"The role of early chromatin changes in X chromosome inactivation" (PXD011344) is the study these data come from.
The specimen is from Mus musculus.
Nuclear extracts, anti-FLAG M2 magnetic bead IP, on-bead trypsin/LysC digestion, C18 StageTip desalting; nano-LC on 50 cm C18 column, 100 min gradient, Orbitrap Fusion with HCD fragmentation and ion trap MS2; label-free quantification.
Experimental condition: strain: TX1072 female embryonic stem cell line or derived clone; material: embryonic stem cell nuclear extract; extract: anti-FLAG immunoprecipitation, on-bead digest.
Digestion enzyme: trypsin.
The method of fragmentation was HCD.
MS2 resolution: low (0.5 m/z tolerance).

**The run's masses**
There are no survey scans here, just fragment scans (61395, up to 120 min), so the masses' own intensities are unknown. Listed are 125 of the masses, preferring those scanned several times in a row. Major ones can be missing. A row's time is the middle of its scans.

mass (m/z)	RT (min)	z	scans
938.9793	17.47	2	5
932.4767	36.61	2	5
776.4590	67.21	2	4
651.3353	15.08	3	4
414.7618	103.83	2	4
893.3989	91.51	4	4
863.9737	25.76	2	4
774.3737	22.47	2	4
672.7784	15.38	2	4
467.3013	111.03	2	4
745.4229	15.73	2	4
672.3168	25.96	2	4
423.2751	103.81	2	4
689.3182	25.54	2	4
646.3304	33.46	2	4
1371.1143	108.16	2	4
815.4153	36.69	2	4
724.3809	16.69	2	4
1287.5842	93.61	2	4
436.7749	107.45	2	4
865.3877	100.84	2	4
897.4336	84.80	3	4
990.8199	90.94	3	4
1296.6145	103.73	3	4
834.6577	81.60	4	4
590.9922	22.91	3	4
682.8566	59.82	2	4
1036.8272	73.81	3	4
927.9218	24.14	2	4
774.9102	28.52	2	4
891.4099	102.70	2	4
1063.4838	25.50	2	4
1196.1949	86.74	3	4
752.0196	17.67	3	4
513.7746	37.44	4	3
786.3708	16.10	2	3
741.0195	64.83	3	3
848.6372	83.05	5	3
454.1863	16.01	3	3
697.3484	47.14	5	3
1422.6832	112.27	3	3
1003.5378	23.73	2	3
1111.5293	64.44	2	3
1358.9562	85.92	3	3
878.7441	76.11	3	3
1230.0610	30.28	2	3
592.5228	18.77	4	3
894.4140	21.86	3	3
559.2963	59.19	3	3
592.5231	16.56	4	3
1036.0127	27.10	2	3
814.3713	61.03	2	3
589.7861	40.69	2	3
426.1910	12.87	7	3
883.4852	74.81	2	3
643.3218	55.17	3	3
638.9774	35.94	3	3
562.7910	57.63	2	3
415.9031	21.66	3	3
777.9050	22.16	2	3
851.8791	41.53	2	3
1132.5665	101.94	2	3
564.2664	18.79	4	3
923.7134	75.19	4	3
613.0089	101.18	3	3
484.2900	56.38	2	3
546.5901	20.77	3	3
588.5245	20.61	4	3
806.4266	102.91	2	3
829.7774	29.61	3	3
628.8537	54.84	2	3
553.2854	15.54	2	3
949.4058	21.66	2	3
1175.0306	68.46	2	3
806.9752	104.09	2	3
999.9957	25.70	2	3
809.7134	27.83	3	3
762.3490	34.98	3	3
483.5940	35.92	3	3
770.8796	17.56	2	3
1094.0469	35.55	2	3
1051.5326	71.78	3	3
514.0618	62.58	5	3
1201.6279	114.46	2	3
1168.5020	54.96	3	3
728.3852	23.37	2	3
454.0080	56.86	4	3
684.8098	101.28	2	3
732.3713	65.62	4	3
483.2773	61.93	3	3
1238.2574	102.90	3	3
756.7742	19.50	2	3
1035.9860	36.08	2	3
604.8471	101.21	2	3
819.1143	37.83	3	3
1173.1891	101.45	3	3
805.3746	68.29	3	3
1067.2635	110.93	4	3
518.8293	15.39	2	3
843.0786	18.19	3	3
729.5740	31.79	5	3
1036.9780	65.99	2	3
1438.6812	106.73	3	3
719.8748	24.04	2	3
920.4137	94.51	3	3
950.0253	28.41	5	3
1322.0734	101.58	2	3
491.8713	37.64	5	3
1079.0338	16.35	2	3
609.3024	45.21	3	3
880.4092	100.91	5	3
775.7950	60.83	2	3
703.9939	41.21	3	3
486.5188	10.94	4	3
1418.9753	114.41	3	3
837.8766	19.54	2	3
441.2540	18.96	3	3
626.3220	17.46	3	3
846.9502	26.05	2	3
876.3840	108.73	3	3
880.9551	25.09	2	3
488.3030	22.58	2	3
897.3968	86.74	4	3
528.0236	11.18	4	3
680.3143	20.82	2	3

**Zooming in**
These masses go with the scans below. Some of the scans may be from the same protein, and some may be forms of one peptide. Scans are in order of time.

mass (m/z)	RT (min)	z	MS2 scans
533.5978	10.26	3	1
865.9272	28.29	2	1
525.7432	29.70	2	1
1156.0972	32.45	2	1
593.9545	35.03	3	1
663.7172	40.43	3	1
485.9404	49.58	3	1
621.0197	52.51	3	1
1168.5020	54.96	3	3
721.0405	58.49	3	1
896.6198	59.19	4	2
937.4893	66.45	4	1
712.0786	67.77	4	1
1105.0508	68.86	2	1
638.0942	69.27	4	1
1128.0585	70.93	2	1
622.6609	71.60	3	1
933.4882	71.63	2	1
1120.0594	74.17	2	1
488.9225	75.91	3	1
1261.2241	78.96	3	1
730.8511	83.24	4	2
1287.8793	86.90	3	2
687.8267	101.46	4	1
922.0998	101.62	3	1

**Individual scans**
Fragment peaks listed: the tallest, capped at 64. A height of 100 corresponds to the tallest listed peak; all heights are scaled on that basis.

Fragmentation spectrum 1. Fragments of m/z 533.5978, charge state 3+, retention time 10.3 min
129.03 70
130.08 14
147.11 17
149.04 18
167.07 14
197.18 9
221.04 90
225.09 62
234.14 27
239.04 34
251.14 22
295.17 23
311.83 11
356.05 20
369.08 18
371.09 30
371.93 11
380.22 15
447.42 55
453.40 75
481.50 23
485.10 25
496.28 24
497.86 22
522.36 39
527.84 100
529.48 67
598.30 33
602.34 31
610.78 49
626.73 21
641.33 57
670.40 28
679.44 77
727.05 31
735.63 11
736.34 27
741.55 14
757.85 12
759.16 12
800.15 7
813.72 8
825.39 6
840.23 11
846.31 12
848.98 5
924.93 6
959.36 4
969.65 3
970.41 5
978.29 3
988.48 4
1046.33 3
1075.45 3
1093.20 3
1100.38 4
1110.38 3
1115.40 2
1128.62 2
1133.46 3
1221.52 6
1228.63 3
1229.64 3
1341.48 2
Fragment matches: y1 = 147.11, y2 = 234.14, y3 = 371.09, y5^2 = 311.83, y6 = 759.16, y6^2 = 380.22, y7 = 846.31, y9 = 1046.33, y10 = 1133.46, y11^2 = 610.78, y12^2 = 679.44, y12^3 = 453.40, b8 = 840.23, b11 = 1228.63, b13^2 = 727.05, y1-18 = 129.03, y10-18 = 1115.40, y12-18^2 = 670.40, b9-18 = 959.36, b13^3 or y13-18^3 = 485.10, y13^2 or b7-17 = 736.34, precursor-18^3 = 527.84, b11 M+1 = 1229.64
ID: KLHSSEASHNHHSK 99%
Source protein: Cyclin-T2 (Ccnt2, Q7TQK0)

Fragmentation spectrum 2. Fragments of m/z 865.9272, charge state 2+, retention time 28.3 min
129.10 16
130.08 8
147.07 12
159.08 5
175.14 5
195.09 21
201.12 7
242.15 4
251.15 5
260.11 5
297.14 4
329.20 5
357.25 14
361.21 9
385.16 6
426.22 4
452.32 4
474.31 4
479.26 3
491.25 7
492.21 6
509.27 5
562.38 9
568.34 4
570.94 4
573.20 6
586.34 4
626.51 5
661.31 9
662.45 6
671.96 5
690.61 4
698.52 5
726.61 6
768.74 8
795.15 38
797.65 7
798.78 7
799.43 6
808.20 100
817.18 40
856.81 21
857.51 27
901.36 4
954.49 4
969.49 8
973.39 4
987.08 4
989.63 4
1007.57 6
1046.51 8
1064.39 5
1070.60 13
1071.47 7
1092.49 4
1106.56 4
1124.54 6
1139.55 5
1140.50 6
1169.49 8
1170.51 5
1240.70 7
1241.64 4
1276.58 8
Fragment matches: y1 = 147.07, y2 = 260.11, y3 = 357.25, y9 = 969.49, y10 = 1070.60, y11 = 1169.49, y12 = 1240.70, y15^2 = 768.74, y16^2 = 797.65, b2 = 195.09, b5 = 491.25, b6 = 562.38, b7 = 661.31, b11 = 1007.57, b12 = 1106.56, y1-18 = 129.10, y2-18 = 242.15, y4-98 = 426.22, y6-98 = 626.51, b5-17 = 474.31, b11-18 = 989.63, b14-98 = 1276.58, precursor-98^2 = 817.18, precursor-18^2 = 856.81, y11 M+1 = 1170.51, y12 M+1 = 1241.64
ID: HGPAQAVTGTSVTS[Phospho]PIK 95%
Source protein: Cyclin-T2 (Ccnt2, Q7TQK0)

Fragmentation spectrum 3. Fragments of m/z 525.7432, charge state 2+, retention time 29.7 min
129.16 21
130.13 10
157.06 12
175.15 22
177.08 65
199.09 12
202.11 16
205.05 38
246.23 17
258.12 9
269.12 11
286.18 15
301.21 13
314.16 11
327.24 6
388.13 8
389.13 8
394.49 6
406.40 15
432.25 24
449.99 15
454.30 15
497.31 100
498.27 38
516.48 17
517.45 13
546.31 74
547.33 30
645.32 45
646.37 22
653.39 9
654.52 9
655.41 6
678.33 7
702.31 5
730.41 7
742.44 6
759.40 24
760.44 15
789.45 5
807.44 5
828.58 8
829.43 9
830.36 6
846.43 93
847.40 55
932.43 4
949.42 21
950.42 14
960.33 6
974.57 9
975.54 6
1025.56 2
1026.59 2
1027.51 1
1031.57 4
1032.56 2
Fragment matches: y1 = 175.15, y2 = 246.23, y3 = 432.25, y4 = 546.31, y5 = 645.32, y6 = 759.40, y7 = 846.43, y8 = 949.42, b2 = 205.05, y1-18 = 157.06, y6-17 = 742.44, y7-17 = 829.43, y8-17 = 932.43, b4-18 = 388.13, b4-17 = 389.13, a2 = 177.08, y4 M+1 = 547.33, y5 M+1 = 646.37, y7-17 M+1 = 830.36, y7 M+1 = 847.40, y8 M+1 = 950.42
ID: TCSNVNWAR 99%
Source protein: Zinc finger Ran-binding domain-containing protein 2 (Zranb2, Q9R020)

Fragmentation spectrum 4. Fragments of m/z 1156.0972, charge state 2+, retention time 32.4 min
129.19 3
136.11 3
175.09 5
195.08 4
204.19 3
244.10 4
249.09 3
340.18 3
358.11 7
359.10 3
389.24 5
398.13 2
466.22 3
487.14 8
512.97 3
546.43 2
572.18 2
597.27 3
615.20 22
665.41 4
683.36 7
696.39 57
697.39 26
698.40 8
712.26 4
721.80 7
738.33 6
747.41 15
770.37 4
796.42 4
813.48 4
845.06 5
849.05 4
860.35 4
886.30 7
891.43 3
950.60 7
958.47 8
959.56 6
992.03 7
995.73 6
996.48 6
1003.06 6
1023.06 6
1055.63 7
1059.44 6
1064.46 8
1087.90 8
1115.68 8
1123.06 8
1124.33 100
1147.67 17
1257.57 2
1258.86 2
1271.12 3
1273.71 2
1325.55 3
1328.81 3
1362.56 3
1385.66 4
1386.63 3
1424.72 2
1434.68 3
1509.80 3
Fragment matches: y1 = 175.09, y4 = 466.22, y7 = 747.41, y8 = 860.35, y10 = 1059.44, y16^2 = 849.05, y20^2 = 1087.90, b2 = 195.08, b3 = 358.11, b4 = 487.14, b5 = 615.20, b6 = 712.26, b7 = 813.48, b3-18 = 340.18, b5-18 = 597.27, b7-17 = 796.42, b12-18 = 1362.56, b13-17 = 1434.68, Imm-Y = 136.11
ID: HGYEKPTPIQTQAIPAIM[Oxidation]SGR 99%
Source protein: Probable ATP-dependent RNA helicase DDX46 (Ddx46, Q569Z5)

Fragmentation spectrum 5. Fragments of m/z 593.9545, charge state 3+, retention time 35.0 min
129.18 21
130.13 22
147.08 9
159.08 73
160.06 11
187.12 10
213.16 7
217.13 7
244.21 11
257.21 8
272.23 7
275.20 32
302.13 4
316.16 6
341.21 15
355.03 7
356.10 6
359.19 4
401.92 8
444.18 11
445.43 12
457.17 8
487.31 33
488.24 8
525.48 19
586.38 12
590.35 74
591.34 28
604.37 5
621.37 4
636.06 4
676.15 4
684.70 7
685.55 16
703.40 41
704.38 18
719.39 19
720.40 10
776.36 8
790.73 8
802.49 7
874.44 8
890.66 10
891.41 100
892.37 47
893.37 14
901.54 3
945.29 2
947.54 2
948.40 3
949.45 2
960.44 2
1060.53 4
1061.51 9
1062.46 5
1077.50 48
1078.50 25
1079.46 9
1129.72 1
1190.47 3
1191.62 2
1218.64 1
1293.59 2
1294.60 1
Fragment matches: y1 = 147.08, y2 = 275.20, y4 = 487.31, y5 = 590.35, y6 = 703.40, y7^2 = 445.43, y9 = 1061.51, b5 = 604.37, b6 = 719.39, b7 = 776.36, b8 = 891.41, b9 = 1077.50, b10 = 1190.47, b11 = 1293.59, y1-17 = 130.13, y2-18 = 257.21, b5-18 = 586.38, b8-17 = 874.44, b9-17 = 1060.53, y1-18 or y2-18^2 = 129.18, y4^2 or b2-18 = 244.21, Imm-W = 159.08, y4 M+1 = 488.24, y5 M+1 = 591.34, y6 M+1 = 704.38, b6 M+1 = 720.40, b8 M+1 = 892.37, y9 M+1 = 1062.46, b9 M+1 = 1078.50, b10 M+1 = 1191.62, b11 M+1 = 1294.60
ID: NFRVSDGDWICPDKK 99%
Source protein: Zinc finger Ran-binding domain-containing protein 2 (Zranb2, Q9R020)

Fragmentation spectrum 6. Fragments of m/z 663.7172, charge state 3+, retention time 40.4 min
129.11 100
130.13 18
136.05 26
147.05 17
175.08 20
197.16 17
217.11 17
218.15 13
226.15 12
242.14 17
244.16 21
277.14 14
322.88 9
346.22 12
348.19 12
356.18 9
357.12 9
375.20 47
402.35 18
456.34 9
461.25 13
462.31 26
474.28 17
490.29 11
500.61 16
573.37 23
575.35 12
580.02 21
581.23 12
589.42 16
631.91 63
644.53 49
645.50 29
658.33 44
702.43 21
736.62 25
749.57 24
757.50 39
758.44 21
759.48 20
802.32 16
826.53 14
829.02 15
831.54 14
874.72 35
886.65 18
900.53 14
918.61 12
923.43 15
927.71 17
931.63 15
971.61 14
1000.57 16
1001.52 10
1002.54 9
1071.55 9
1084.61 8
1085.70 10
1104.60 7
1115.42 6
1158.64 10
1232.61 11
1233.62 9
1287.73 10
Fragment matches: y1 = 147.05, y2 = 218.15, y3 = 346.22, y4 = 474.28, y5 = 573.37, y6^2 = 322.88, y7 = 757.50, y9 = 1000.57, y10 = 1071.55, y11 = 1158.64, y11^2 = 580.02, y12 = 1287.73, y14^2 = 736.62, y16^2 = 874.72, b2 = 242.14, b5 = 589.42, b6 = 702.43, b7 = 831.54, b8 = 918.61, b11 = 1232.61, y1-18 = 129.11, y4-18 = 456.34, b8-18 = 900.53, b9-18 = 971.61, b14-18^2 = 749.57, y12^2 or y6 = 644.53, b16^2 or y8 = 886.65, Imm-Y = 136.05, y9 M+1 = 1001.52, b11 M+1 = 1233.62
ID: KIYLAIESANELAVQKAK 99%
Source protein: Probable ATP-dependent RNA helicase DDX46 (Ddx46, Q569Z5)

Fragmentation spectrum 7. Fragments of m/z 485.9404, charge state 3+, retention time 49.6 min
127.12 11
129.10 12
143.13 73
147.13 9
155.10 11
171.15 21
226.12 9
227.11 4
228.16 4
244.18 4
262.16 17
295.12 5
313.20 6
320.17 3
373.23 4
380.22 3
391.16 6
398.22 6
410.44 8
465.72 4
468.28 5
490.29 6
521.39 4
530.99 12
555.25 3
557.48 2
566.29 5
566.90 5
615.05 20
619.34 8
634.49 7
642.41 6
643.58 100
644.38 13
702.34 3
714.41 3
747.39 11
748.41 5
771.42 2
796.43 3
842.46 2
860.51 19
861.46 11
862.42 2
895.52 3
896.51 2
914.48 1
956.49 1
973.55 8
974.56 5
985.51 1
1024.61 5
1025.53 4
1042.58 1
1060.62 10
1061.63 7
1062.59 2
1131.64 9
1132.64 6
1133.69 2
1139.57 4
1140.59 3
Fragment matches: y1 = 147.13, y2 = 262.16, y3 = 391.16, y4 = 490.29, y5 = 619.34, y6 = 747.39, y7 = 860.51, y8 = 973.55, y9 = 1060.62, y9^2 = 530.99, y10 = 1131.64, y10^2 = 566.29, y11^2 = 615.05, y12^2 = 643.58, b2 = 171.15, b3 = 228.16, y1-18 = 129.10, y2-18 = 244.18, y3-18 = 373.23, y12-18^2 = 634.49, a2 = 143.13, b9-18^2 or y11^3 = 410.44, y6 M+1 = 748.41, y7 M+1 = 861.46, y8 M+1 = 974.56, y9 M+1 = 1061.63, y10 M+1 = 1132.64
ID: AVGPASILKEVEDK 99%
Source protein: Zinc finger Ran-binding domain-containing protein 2 (Zranb2, Q9R020)

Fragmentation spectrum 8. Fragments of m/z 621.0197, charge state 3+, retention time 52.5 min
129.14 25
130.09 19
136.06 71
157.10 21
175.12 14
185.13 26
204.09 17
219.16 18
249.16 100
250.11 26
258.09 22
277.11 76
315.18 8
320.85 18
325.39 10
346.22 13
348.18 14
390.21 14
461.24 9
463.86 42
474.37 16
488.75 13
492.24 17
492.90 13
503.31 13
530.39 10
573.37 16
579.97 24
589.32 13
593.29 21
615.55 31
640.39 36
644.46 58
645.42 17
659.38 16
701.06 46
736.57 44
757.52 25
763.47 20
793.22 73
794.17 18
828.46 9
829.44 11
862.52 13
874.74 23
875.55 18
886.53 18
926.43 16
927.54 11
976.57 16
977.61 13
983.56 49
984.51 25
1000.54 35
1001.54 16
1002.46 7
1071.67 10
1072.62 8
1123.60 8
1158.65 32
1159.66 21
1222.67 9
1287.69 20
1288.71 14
Compared with scan 6, this peptide measures about 128.09 Da lighter. Recurring here: that scan's y7, y9, y10, y11, y11^2, y12, y14^2 and y16^2. Moved by the same mass: scan 6's b5 to 461.24 (b4 here).
Fragment matches: y3 = 346.22, y4 = 474.37, y5 = 573.37, y6 = 644.46, y7 = 757.52, y8 = 886.53, y9 = 1000.54, y10 = 1071.67, y11 = 1158.65, y11^2 = 579.97, y12 = 1287.69, y13^2 = 701.06, y14^2 = 736.57, y15^2 = 793.22, y16^2 = 874.74, b2 = 277.11, b3 = 390.21, b4 = 461.24, b9^2 = 488.75, y1-18 = 129.14, y9-17 = 983.56, a2 = 249.16, Imm-Y = 136.06, y6 M+1 = 645.42, y9-17 M+1 = 984.51, y9 M+1 = 1001.54, y10 M+1 = 1072.62, y11 M+1 = 1159.66
ID: IYLAIESANELAVQKAK 99%
Source protein: Probable ATP-dependent RNA helicase DDX46 (Ddx46, Q569Z5)

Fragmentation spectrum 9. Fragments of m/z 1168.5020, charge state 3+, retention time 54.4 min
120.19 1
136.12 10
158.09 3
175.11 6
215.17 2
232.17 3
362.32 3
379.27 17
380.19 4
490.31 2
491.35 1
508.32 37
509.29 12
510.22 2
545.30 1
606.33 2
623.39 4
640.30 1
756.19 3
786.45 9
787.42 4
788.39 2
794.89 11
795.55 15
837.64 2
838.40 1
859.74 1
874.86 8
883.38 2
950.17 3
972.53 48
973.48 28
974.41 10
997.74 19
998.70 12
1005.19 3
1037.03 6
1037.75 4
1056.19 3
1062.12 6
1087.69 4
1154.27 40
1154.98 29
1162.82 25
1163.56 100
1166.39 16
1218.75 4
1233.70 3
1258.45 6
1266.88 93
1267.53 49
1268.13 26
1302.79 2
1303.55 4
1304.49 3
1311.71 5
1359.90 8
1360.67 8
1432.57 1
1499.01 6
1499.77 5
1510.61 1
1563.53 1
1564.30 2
Fragment matches: y1 = 175.11, y2 = 232.17, y4 = 508.32, y5 = 623.39, y6 = 786.45, y8 = 972.53, y9 = 1087.69, y11 = 1303.55, y13^2 = 794.89, y16^2 = 997.74, y17^2 = 1062.12, b7 = 640.30, b9 = 883.38, b14^2 = 756.19, b22^2 = 1266.88, b24^2 = 1359.90, y1-17 = 158.09, y2-17 = 215.17, y3-17 = 362.32, y4-18 = 490.31, y3 or b4 = 379.27, precursor-18^3 = 1162.82, Imm-F = 120.19, Imm-Y = 136.12, y4 M+1 = 509.29, y6 M+1 = 787.42, y8 M+1 = 973.48, y11 M+1 = 1304.49
ID: TGYGGGFNERENVEYIEREESDGEYDEFGR 99%
Source protein: Zinc finger Ran-binding domain-containing protein 2 (Zranb2, Q9R020)

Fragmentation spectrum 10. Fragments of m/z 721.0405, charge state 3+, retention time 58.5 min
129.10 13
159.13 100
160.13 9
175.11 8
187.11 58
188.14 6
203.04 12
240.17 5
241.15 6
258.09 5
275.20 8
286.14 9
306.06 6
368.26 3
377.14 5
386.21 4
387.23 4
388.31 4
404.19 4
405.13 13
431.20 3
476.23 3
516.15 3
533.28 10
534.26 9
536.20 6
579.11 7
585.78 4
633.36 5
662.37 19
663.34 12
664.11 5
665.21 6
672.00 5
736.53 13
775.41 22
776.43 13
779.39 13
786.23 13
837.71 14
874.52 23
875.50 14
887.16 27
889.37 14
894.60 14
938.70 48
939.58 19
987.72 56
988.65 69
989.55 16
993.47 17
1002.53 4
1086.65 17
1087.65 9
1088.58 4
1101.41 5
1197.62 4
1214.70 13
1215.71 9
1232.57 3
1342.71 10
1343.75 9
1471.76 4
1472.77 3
Fragment matches: y2 = 275.20, y3 = 404.19, y4 = 533.28, y5 = 662.37, y6 = 775.41, y7 = 874.52, y8 = 987.72, y9 = 1086.65, y10 = 1214.70, y11 = 1342.71, y11^2 = 672.00, y12 = 1471.76, y12^2 = 736.53, y13^2 = 786.23, y15^2 = 887.16, y16^2 = 938.70, b2 = 187.11, b3 = 286.14, b5 = 476.23, y1-18 = 129.10, y3-18 = 386.21, y3-17 = 387.23, a2 = 159.13, y6 M+1 = 776.43, y7 M+1 = 875.50, y9 M+1 = 1087.65, y10 M+1 = 1215.71, y11 M+1 = 1343.75, y12 M+1 = 1472.77
ID: SVVCSDVEQQVIVIEEEKK 99%
Source protein: Probable ATP-dependent RNA helicase DDX46 (Ddx46, Q569Z5)

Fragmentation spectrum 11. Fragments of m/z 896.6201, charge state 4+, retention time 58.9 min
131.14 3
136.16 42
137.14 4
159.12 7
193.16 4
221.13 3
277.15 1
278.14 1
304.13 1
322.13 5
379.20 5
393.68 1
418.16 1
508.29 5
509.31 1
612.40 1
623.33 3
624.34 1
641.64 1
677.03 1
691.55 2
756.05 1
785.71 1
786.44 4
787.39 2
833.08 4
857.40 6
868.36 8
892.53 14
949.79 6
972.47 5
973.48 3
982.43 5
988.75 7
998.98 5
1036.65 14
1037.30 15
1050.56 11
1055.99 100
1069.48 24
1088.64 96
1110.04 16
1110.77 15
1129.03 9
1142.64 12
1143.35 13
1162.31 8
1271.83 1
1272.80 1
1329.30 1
Compared with scan 9, the neutral mass is about 79.97 Da heavier. Shared peaks include scan 9's y4, y5, y6 and y8. Shifted by that mass, divided by the ion's charge: scan 9's y16^2 to 1037.30.
Fragment matches: y4 = 508.29, y5 = 623.33, y6 = 786.44, y8 = 972.47, y16^2 = 1037.30, y25^3 = 1050.56, b2 = 159.12, b3 = 322.13, b18^2 = 1036.65, b21^3 = 833.08, y16-98^2 = 988.75, y28-98^3 = 1110.04, y29-98^3 = 1129.03, a2 = 131.14, y9-18 or y26^3 = 1069.48, y18-18^2 or y28^3 = 1142.64, precursor-18^4 = 892.53, Imm-Y = 136.16, y4 M+1 = 509.31, y5 M+1 = 624.34, y6 M+1 = 787.39, y8 M+1 = 973.48
ID: TGYGGGFNERENVEYIEREES[Phospho]DGEYDEFGR 75%; else TGYGGGFNERENVEY[Phospho]IEREESDGEYDEFGR 15%
The doubt is over which residue is modified.
Source protein: Zinc finger Ran-binding domain-containing protein 2 (Zranb2, Q9R020)

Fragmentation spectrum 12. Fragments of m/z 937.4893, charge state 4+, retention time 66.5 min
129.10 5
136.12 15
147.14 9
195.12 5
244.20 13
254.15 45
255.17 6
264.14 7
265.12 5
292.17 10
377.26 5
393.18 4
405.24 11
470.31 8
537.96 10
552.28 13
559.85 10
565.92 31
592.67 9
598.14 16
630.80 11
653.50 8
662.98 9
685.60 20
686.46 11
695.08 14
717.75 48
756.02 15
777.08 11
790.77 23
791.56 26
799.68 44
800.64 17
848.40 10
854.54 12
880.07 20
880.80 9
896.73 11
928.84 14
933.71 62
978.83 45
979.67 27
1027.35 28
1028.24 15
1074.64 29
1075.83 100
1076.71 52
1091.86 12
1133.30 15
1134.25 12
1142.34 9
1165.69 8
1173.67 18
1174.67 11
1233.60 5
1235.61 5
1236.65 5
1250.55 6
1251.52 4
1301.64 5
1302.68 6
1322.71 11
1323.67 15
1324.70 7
Fragment matches: y1 = 147.14, y8 = 854.54, y10 = 1074.64, y10^2 = 537.96, y11 = 1173.67, y12 = 1301.64, y18^2 = 978.83, y19^2 = 1027.35, y20^2 = 1075.83, y20^3 = 717.75, b2 = 292.17, b3 = 405.24, b11 = 1250.55, b14^2 = 799.68, b15^2 = 848.40, b16^2 = 896.73, b18^3 = 662.98, b20^2 = 1091.86, b21^2 = 1142.34, y1-18 = 129.10, b11-17 = 1233.60, b21-18^2 = 1133.30, a2 = 264.14, a3 = 377.26, Imm-Y = 136.12, y11 M+1 = 1174.67, b11 M+1 = 1251.52
ID: QYLSSHSSVFNHPLPPPPPVTYQVGYGHLSTLVK 90%
Source protein: Cyclin-T2 (Ccnt2, Q7TQK0)

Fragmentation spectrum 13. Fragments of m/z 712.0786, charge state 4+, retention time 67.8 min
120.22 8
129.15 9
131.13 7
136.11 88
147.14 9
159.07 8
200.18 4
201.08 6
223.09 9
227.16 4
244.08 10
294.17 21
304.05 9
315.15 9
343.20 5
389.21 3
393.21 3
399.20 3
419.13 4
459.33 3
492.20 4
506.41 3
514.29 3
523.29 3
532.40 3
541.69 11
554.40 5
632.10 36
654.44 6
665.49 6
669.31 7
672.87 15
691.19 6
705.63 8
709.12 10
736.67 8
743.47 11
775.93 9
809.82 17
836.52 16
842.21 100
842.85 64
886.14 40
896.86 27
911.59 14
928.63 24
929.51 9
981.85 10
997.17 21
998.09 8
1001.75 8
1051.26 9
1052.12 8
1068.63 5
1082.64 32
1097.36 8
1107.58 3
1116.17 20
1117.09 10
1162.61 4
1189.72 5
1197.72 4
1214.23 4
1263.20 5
Fragment matches: y1 = 147.14, y2 = 294.17, y4 = 523.29, y7 = 836.52, y9 = 1107.58, y9^2 = 554.40, y16^2 = 928.63, y17^2 = 997.17, y19^2 = 1097.36, y21^2 = 1214.23, y21^3 = 809.82, y22^3 = 842.21, y23^3 = 896.86, b2 = 159.07, b4 = 419.13, y1-18 = 129.15, b3-18 = 304.05, a2 = 131.13, Imm-F = 120.22, Imm-Y = 136.11
ID: ASYPCMSLHGGIDQYDRDSIINDFK 99%
Source protein: Probable ATP-dependent RNA helicase DDX46 (Ddx46, Q569Z5)

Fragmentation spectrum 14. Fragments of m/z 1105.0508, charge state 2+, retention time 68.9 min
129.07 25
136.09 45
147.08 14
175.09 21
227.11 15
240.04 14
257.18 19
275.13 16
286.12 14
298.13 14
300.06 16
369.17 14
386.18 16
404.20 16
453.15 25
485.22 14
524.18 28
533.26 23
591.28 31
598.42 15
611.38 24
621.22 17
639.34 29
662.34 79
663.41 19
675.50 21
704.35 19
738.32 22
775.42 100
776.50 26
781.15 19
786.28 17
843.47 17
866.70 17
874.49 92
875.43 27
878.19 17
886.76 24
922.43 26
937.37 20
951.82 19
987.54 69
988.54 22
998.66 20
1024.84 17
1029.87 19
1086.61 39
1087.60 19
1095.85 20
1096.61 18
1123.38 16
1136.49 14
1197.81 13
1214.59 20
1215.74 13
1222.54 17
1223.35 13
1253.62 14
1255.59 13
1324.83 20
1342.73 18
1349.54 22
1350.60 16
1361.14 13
Relative to scan 10, this peptide measures about 47.99 Da heavier. The peaks in common include that scan's y4, y5, y6, y7, y8, y9, y10 and y11. Moved by the same mass: scan 10's b5 to 524.18.
Fragment matches: y1 = 147.08, y2 = 275.13, y3 = 404.20, y4 = 533.26, y5 = 662.34, y6 = 775.42, y7 = 874.49, y8 = 987.54, y9 = 1086.61, y10 = 1214.59, y11 = 1342.73, y14^2 = 843.47, b3 = 286.12, b5 = 524.18, b6 = 639.34, b7 = 738.32, b10 = 1123.38, b11 = 1222.54, y1-18 = 129.07, y2-18 = 257.18, b6-18 = 621.22, y5 M+1 = 663.41, y6 M+1 = 776.50, y7 M+1 = 875.43, y8 M+1 = 988.54, y9 M+1 = 1087.60, y10 M+1 = 1215.74, b11 M+1 = 1223.35
ID: SVVC[Trioxidation]SDVEQQVIVIEEEKK 90%
Source protein: Probable ATP-dependent RNA helicase DDX46 (Ddx46, Q569Z5)

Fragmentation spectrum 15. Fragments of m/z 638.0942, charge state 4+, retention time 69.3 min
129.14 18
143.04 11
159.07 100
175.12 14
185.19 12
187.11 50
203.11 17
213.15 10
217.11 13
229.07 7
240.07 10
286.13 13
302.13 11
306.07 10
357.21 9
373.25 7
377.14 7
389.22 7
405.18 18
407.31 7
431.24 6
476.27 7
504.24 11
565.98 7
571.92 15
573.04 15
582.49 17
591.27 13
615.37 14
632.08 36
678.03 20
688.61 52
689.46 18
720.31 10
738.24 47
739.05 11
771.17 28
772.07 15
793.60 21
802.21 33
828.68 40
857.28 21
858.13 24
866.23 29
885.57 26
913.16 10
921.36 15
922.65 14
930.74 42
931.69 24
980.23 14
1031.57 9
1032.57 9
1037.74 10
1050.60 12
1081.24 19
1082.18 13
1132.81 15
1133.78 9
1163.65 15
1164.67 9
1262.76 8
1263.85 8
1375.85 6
Relative to scan 10, the neutral mass is about 388.25 Da heavier. Recurring here: that scan's b2, b3 and b5. Shifted by that mass: scan 10's y4 to 921.36 (y7 here), y5 to 1050.60 (y8 here), y6 to 1163.65 (y9 here), y7 to 1262.76 (y10 here), y8 to 1375.85 (y11 here).
Fragment matches: y3 = 407.31, y7 = 921.36, y8 = 1050.60, y9 = 1163.65, y9^2 = 582.49, y10 = 1262.76, y10^2 = 632.08, y11 = 1375.85, y11^2 = 688.61, y12^2 = 738.24, y13^2 = 802.21, y14^2 = 866.23, y15^2 = 930.74, y16^2 = 980.23, y17^2 = 1037.74, y18^2 = 1081.24, y19^2 = 1132.81, b2 = 187.11, b3 = 286.13, b5 = 476.27, b6 = 591.27, y1-18 = 129.14, y8-18 = 1032.57, a2 = 159.07, y9 M+1 = 1164.67
ID: SVVCSDVEQQVIVIEEEKKFLK 99%
Source protein: Probable ATP-dependent RNA helicase DDX46 (Ddx46, Q569Z5)

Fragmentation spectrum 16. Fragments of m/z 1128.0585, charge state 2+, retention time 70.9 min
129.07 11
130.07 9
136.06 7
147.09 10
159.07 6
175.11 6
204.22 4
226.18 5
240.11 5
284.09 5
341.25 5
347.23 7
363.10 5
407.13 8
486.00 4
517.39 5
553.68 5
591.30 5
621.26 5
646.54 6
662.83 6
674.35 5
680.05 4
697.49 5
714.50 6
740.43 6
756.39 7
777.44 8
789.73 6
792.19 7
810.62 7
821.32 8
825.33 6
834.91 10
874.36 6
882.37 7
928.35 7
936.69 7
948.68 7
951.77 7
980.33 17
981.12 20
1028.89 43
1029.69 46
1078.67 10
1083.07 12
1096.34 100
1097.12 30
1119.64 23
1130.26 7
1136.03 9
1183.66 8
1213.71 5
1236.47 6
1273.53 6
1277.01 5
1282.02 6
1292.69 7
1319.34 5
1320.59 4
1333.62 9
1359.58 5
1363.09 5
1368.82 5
Fragment matches: y1 = 147.09, y3 = 347.23, y5 = 517.39, y6 = 646.54, y7 = 777.44, b3 = 363.10, b5 = 621.26, b10 = 1236.47, y1-18 = 129.07
ID: M[Oxidation]SQEEVNVFRLEMEGITVK 90%
Source protein: Probable ATP-dependent RNA helicase DDX46 (Ddx46, Q569Z5)

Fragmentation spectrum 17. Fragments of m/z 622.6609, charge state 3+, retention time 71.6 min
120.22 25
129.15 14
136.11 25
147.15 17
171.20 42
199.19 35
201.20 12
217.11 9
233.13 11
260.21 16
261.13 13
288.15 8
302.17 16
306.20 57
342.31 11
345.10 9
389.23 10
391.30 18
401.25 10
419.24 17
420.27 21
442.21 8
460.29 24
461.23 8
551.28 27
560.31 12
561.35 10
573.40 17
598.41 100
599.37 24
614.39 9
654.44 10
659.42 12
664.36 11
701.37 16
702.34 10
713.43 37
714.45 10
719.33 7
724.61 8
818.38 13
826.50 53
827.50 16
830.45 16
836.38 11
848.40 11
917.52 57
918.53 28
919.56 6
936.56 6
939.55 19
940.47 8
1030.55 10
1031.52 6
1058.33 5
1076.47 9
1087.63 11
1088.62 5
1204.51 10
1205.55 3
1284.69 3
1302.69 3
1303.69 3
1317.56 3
Fragment matches: y1 = 147.15, y2 = 260.21, y3 = 389.23, y4 = 460.29, y5 = 573.40, y6 = 701.37, y7 = 830.45, y8 = 917.52, y9 = 1030.55, y10 = 1087.63, y13 = 1302.69, b2 = 199.19, b3 = 302.17, b4 = 401.25, b9 = 836.38, y1-18 = 129.15, y4-18 = 442.21, y12-18^2 = 614.39, y13-18 = 1284.69, y14-18^2 = 724.61, b9-18 = 818.38, a2 = 171.20, Imm-Y = 136.11, y4 M+1 = 461.23, y8 M+1 = 918.53, y9 M+1 = 1031.52, y10 M+1 = 1088.62, y13 M+1 = 1303.69
ID: VVCVYGGTGISEQIAELK 99%
Source protein: Probable ATP-dependent RNA helicase DDX46 (Ddx46, Q569Z5)

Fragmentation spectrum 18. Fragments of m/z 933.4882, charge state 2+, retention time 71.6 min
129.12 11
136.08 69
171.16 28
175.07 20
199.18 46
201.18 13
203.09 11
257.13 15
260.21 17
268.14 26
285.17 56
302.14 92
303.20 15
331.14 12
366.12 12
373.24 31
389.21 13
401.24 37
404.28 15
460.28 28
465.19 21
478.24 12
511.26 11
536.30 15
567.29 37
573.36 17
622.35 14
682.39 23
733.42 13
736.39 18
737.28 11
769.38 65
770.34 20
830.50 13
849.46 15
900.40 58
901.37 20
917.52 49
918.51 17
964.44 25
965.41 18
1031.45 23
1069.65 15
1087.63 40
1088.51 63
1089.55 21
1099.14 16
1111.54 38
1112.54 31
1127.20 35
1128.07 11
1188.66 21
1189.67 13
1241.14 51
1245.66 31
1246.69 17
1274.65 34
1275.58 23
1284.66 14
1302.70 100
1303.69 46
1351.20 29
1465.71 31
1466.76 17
Same neutral mass as scan 17, in a different charge state and at about the same time. The peaks in common include scan 17's y2, y3, y4, y5, y7, y8, y10 and y13.
Fragment matches: y2 = 260.21, y3 = 389.21, y4 = 460.28, y5 = 573.36, y7 = 830.50, y8 = 917.52, y10 = 1087.63, y11 = 1188.66, y12 = 1245.66, y13 = 1302.70, y14 = 1465.71, y14^2 = 733.42, b2 = 199.18, b3 = 302.14, b4 = 401.24, y1-18 = 129.12, y10-18 = 1069.65, y13-18 = 1284.66, a2 = 171.16, a4 = 373.24, a5 = 536.30, Imm-Y = 136.08, y8 M+1 = 918.51, y11 M+1 = 1189.67, y12 M+1 = 1246.69, y13 M+1 = 1303.69, y14 M+1 = 1466.76
ID: VVCVYGGTGISEQIAELK 99%
Source protein: Probable ATP-dependent RNA helicase DDX46 (Ddx46, Q569Z5)

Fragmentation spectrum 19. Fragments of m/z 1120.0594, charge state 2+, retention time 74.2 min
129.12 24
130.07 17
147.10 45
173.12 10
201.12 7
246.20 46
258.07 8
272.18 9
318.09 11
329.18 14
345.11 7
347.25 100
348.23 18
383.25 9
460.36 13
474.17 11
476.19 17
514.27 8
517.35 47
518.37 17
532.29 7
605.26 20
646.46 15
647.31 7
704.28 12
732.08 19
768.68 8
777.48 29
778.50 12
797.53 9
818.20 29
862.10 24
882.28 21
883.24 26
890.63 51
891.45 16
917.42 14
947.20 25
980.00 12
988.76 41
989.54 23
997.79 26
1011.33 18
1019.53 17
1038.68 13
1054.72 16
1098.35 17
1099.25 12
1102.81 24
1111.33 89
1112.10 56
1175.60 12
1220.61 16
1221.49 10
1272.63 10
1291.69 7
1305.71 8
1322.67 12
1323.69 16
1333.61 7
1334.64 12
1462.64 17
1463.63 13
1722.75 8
Compared with scan 16, the neutral mass is about 16.00 Da lighter. The peaks in common include that scan's y1, y3, y5, y6 and y7. Shifted by that mass: scan 16's b5 to 605.26, b10 to 1220.61.
Fragment matches: y1 = 147.10, y2 = 246.20, y3 = 347.25, y4 = 460.36, y5 = 517.35, y6 = 646.46, y7 = 777.48, y9 = 1019.53, y10 = 1175.60, y11 = 1322.67, y13^2 = 768.68, y17^2 = 1011.33, y18^2 = 1054.72, b4 = 476.19, b5 = 605.26, b6 = 704.28, b8 = 917.42, b10 = 1220.61, b11 = 1333.61, b12 = 1462.64, b12^2 = 732.08, b13^2 = 797.53, b14 = 1722.75, b14^2 = 862.10, b15^2 = 890.63, y1-18 = 129.12, b2-18 = 201.12, b3-18 = 329.18, y14^2 or b7 = 818.20, y16^2 or b16^2 = 947.20, y11-17 or a11 = 1305.71, precursor-18^2 = 1111.33, y5 M+1 = 518.37, y6 M+1 = 647.31, y7 M+1 = 778.50, b10 M+1 = 1221.49, b12 M+1 = 1463.63
ID: MSQEEVNVFRLEMEGITVK 99%
Source protein: Probable ATP-dependent RNA helicase DDX46 (Ddx46, Q569Z5)

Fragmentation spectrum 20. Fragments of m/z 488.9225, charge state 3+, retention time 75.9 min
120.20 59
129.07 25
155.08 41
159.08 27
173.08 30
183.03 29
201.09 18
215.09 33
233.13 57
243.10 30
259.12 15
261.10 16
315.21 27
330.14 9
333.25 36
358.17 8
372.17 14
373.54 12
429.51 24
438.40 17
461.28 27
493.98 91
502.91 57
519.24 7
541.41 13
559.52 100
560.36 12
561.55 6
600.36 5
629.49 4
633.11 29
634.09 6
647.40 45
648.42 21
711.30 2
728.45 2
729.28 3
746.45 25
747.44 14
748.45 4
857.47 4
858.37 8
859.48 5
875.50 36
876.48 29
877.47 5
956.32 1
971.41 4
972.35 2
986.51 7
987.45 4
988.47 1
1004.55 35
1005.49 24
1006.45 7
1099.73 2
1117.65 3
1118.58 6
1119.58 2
Fragment matches: y2 = 333.25, y4 = 647.40, y5 = 746.45, y6 = 875.50, y6^2 = 438.40, y7 = 1004.55, y8 = 1117.65, y8^2 = 559.52, y9^2 = 633.11, b2 = 201.09, y1-18 = 129.07, y2-18 = 315.21, y4-18 = 629.49, y6-18 = 857.47, y6-18^2 = 429.51, b2-18 = 183.03, b3-18 = 330.14, a2 = 173.08, y8^3 or y5^2 = 373.54, y3 or b4 = 461.28, b8-18^2 or y7-18^2 = 493.98, y7^2 or b8^2 = 502.91, Imm-F = 120.20, Imm-W = 159.08, y4 M+1 = 648.42, y5 M+1 = 747.44, y7 M+1 = 1005.49
ID: EAFLEEVWKWK 99%
Source protein: Valine--tRNA ligase (Vars1, Q9Z1Q9)

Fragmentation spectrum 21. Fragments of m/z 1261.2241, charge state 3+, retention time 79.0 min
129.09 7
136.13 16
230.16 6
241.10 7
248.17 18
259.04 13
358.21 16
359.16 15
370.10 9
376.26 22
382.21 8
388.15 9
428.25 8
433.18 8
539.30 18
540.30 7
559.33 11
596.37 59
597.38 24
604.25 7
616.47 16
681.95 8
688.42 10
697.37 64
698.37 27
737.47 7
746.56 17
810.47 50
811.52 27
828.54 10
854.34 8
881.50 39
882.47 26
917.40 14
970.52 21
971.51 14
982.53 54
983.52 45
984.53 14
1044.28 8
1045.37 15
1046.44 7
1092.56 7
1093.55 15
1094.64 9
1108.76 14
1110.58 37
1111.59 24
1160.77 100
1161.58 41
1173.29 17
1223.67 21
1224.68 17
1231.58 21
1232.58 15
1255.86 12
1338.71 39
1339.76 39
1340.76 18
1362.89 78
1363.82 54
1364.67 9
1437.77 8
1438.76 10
Fragment matches: y2 = 248.17, y3 = 376.26, y4 = 539.30, y5 = 596.37, y6 = 697.37, y7 = 810.47, y8 = 881.50, y9 = 982.53, y10 = 1110.58, y11 = 1223.67, y12 = 1338.71, y13 = 1437.77, b4 = 428.25, b5 = 559.33, b6 = 688.42, b8 = 917.40, b9 = 1045.37, b11 = 1231.58, b11^2 = 616.47, b12^2 = 681.95, b13^2 = 746.56, b18^2 = 1044.28, b19^2 = 1108.76, b20^2 = 1173.29, y1-18 = 129.09, y2-18 = 230.16, y3-18 = 358.21, y10-18 = 1092.56, y10-17 = 1093.55, b17-18^2 = 970.52, Imm-Y = 136.13, y4 M+1 = 540.30, y5 M+1 = 597.38, y6 M+1 = 698.37, y7 M+1 = 811.52, y8 M+1 = 882.47, b9 M+1 = 1046.44, y10-17 M+1 = 1094.64, y10 M+1 = 1111.59, y11 M+1 = 1224.68, b11 M+1 = 1232.58, y12 M+1 = 1339.76
ID: KGELMENDQDAMEYSSEEEEVDLQTALTGYQTK 99%
Source protein: Probable ATP-dependent RNA helicase DDX46 (Ddx46, Q569Z5)

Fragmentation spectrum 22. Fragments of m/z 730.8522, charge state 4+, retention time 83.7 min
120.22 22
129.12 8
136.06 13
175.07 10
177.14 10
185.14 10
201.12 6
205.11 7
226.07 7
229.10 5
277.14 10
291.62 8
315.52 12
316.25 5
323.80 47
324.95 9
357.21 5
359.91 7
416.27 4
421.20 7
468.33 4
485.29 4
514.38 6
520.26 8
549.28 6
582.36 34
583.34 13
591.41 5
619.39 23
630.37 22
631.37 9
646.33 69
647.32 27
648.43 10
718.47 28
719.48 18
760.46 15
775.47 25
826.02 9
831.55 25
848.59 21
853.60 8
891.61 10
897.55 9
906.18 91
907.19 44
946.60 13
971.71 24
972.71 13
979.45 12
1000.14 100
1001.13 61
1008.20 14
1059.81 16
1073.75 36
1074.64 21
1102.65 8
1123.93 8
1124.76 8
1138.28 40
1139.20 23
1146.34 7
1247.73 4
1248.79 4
Fragment matches: y1 = 175.07, y3 = 421.20, y4 = 549.28, y5 = 646.33, y5^2 = 323.80, y6 = 775.47, y8 = 979.45, b3 = 357.21, b4 = 520.26, b5 = 619.39, b6 = 718.47, b6^2 = 359.91, b7 = 831.55, b7^2 = 416.27, b8 = 946.60, b14^2 = 848.59, b15^2 = 906.18, b16^2 = 971.71, b17^2 = 1000.14, b18^2 = 1073.75, b19^2 = 1138.28, a1 = 129.12, a5 = 591.41, Imm-F = 120.22, Imm-Y = 136.06, y5 M+1 = 647.32
ID: RVTYVVLDEADRMFDMGFEPQVM[Oxidation]R 99%
Source protein: Probable ATP-dependent RNA helicase DDX46 (Ddx46, Q569Z5)

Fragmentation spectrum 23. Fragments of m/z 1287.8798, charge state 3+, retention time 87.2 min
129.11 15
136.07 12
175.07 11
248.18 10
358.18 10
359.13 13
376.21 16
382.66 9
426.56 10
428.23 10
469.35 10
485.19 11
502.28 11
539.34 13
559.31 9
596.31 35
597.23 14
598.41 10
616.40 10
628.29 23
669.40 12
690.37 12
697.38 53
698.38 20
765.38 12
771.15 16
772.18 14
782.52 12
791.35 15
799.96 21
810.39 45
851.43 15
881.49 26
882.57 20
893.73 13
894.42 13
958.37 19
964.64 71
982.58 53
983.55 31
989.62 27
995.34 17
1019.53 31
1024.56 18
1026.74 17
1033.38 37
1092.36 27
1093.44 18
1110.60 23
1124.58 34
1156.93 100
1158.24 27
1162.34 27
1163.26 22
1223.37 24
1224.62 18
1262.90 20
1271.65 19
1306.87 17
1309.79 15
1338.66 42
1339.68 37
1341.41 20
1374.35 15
Fragment matches: y2 = 248.18, y3 = 376.21, y4 = 539.34, y5 = 596.31, y6 = 697.38, y7 = 810.39, y8 = 881.49, y9 = 982.58, y10 = 1110.60, y12 = 1338.66, b4 = 428.23, b5 = 559.31, b11^2 = 616.40, b17^2 = 1019.53, b21^2 = 1262.90, y1-18 = 129.11, y3-18 = 358.18, Imm-Y = 136.07, y5 M+1 = 597.23, y6 M+1 = 698.38, y9 M+1 = 983.55, y12 M+1 = 1339.68
ID: KGELMENDQDAMEYS[Phospho]SEEEEVDLQTALTGYQTK 40%; else KGELMENDQDAMEYSS[Phospho]EEEEVDLQTALTGYQTK 35%; else KGELMENDQDAMEY[Phospho]SSEEEEVDLQTALTGYQTK 10%
The doubt is over which residue is modified.
Source protein: Probable ATP-dependent RNA helicase DDX46 (Ddx46, Q569Z5)

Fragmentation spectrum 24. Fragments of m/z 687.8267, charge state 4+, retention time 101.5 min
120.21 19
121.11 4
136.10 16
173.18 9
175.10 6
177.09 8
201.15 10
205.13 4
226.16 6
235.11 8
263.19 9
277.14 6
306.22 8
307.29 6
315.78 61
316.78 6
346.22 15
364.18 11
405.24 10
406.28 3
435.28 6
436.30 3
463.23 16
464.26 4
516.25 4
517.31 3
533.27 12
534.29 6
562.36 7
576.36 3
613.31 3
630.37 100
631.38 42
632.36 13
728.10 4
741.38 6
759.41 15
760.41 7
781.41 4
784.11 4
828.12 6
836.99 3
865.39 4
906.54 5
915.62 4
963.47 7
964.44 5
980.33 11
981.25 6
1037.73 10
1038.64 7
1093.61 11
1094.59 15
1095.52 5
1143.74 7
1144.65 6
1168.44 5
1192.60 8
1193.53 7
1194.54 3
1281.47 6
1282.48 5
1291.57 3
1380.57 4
Fragment matches: y1 = 175.10, y2 = 306.22, y3 = 405.24, y4 = 533.27, y5 = 630.37, y5^2 = 315.78, y6 = 759.41, y8 = 963.47, y9 = 1094.59, y15^2 = 915.62, y16^2 = 980.33, y17^2 = 1037.73, y19^2 = 1143.74, b2 = 201.15, b3 = 364.18, b4 = 463.23, b5 = 562.36, b14^2 = 828.12, y4-17 = 516.25, y5-17 = 613.31, y6-18 = 741.38, b3-18 = 346.22, a2 = 173.18, a4 = 435.28, Imm-F = 120.21, Imm-Y = 136.10, y3 M+1 = 406.28, b4 M+1 = 464.26, y4 M+1 = 534.29, y6 M+1 = 760.41, y8 M+1 = 964.44, y9 M+1 = 1095.52
ID: VTYVVLDEADRMFDMGFEPQVMR 99%
Source protein: Probable ATP-dependent RNA helicase DDX46 (Ddx46, Q569Z5)

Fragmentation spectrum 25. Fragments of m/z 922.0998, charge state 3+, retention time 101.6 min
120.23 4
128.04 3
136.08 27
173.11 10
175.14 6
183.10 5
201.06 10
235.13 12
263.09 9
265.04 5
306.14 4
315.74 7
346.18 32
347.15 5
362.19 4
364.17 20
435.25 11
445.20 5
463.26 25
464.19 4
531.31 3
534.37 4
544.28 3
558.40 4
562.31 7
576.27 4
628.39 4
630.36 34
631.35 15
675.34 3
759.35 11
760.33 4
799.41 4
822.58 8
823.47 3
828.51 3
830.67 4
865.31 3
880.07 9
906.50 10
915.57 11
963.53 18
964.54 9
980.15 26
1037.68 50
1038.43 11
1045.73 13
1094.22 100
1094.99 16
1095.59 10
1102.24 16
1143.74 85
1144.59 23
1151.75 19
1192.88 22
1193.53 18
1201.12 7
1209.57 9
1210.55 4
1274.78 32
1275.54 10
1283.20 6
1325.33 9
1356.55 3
Against scan 24, this peptide measures about 16.00 Da heavier. Recurring here: that scan's b4, b5, y1, y2, y5, y5^2, y6 and y8. Moved by the same mass, divided by the ion's charge: scan 24's y17^2 to 1045.73, y19^2 to 1151.75.
Fragment matches: y1 = 175.14, y2 = 306.14, y5 = 630.36, y5^2 = 315.74, y6 = 759.35, y7 = 906.50, y8 = 963.53, y10 = 1209.57, y11 = 1356.55, y13^2 = 830.67, y17^2 = 1045.73, y18^2 = 1102.24, y19^2 = 1151.75, y20^2 = 1201.12, b2 = 201.06, b3 = 364.17, b4 = 463.26, b5 = 562.31, b6 = 675.34, b2-18 = 183.10, b3-18 = 346.18, b4-18 = 445.20, b5-18 = 544.28, a2 = 173.11, a4 = 435.25, a5 = 534.37, Imm-Y = 136.08, b4 M+1 = 464.19, y6 M+1 = 760.33, y8 M+1 = 964.54, y10 M+1 = 1210.55
ID: VTYVVLDEADRM[Oxidation]FDMGFEPQVMR 98%
Source protein: Probable ATP-dependent RNA helicase DDX46 (Ddx46, Q569Z5)

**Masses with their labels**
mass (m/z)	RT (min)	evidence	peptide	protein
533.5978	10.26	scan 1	KLHSSEASHNHHSK	Ccnt2
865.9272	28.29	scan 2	HGPAQAVTGTSVTS[Phospho]PIK	Ccnt2
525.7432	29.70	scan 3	TCSNVNWAR	Zranb2
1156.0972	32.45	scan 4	HGYEKPTPIQTQAIPAIM[Oxidation]SGR	Ddx46
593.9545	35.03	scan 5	NFRVSDGDWICPDKK	Zranb2
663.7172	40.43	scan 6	KIYLAIESANELAVQKAK	Ddx46
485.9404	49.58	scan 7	AVGPASILKEVEDK	Zranb2
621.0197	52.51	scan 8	IYLAIESANELAVQKAK	Ddx46
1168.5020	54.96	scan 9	TGYGGGFNERENVEYIEREESDGEYDEFGR	Zranb2
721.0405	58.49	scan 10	SVVCSDVEQQVIVIEEEKK	Ddx46
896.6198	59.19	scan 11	TGYGGGFNERENVEYIEREES[Phospho]DGEYDEFGR (site uncertain)	Zranb2
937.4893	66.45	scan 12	QYLSSHSSVFNHPLPPPPPVTYQVGYGHLSTLVK	Ccnt2
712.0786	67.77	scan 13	ASYPCMSLHGGIDQYDRDSIINDFK	Ddx46
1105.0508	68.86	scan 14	SVVC[Trioxidation]SDVEQQVIVIEEEKK	Ddx46
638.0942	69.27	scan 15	SVVCSDVEQQVIVIEEEKKFLK	Ddx46
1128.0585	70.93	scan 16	M[Oxidation]SQEEVNVFRLEMEGITVK	Ddx46
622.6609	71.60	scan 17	VVCVYGGTGISEQIAELK	Ddx46
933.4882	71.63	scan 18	VVCVYGGTGISEQIAELK	Ddx46
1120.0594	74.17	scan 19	MSQEEVNVFRLEMEGITVK	Ddx46
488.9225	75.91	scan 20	EAFLEEVWKWK	Vars1
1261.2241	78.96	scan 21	KGELMENDQDAMEYSSEEEEVDLQTALTGYQTK	Ddx46
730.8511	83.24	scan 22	RVTYVVLDEADRMFDMGFEPQVM[Oxidation]R	Ddx46
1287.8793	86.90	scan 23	KGELMENDQDAMEYS[Phospho]SEEEEVDLQTALTGYQTK (site uncertain)	Ddx46
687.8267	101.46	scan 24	VTYVVLDEADRMFDMGFEPQVMR	Ddx46
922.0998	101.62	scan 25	VTYVVLDEADRM[Oxidation]FDMGFEPQVMR	Ddx46

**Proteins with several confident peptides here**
- Scans 1, 2 and 12: 3 peptides of Cyclin-T2 (Ccnt2, Q7TQK0). These scans cover residues 464-480, 614-627 and 646-679 of its 723 residues.
- Scans 3, 5, 7, 9 and 11: 4 peptides of Zinc finger Ran-binding domain-containing protein 2 (Zranb2, Q9R020). These scans cover residues 5-19, 73-81, 100-129 and 138-151 of its 330 residues.
- Scans 4, 6, 8, 10, 13, 14, 15, 16, 17, 18, 19, 21, 22, 23, 24 and 25: 11 peptides of Probable ATP-dependent RNA helicase DDX46 (Ddx46, Q569Z5). These scans cover residues 281-313, 345-363, 390-410, 476-493, 522-545, 587-608, 642-666 and 986-1003 of its 1032 residues.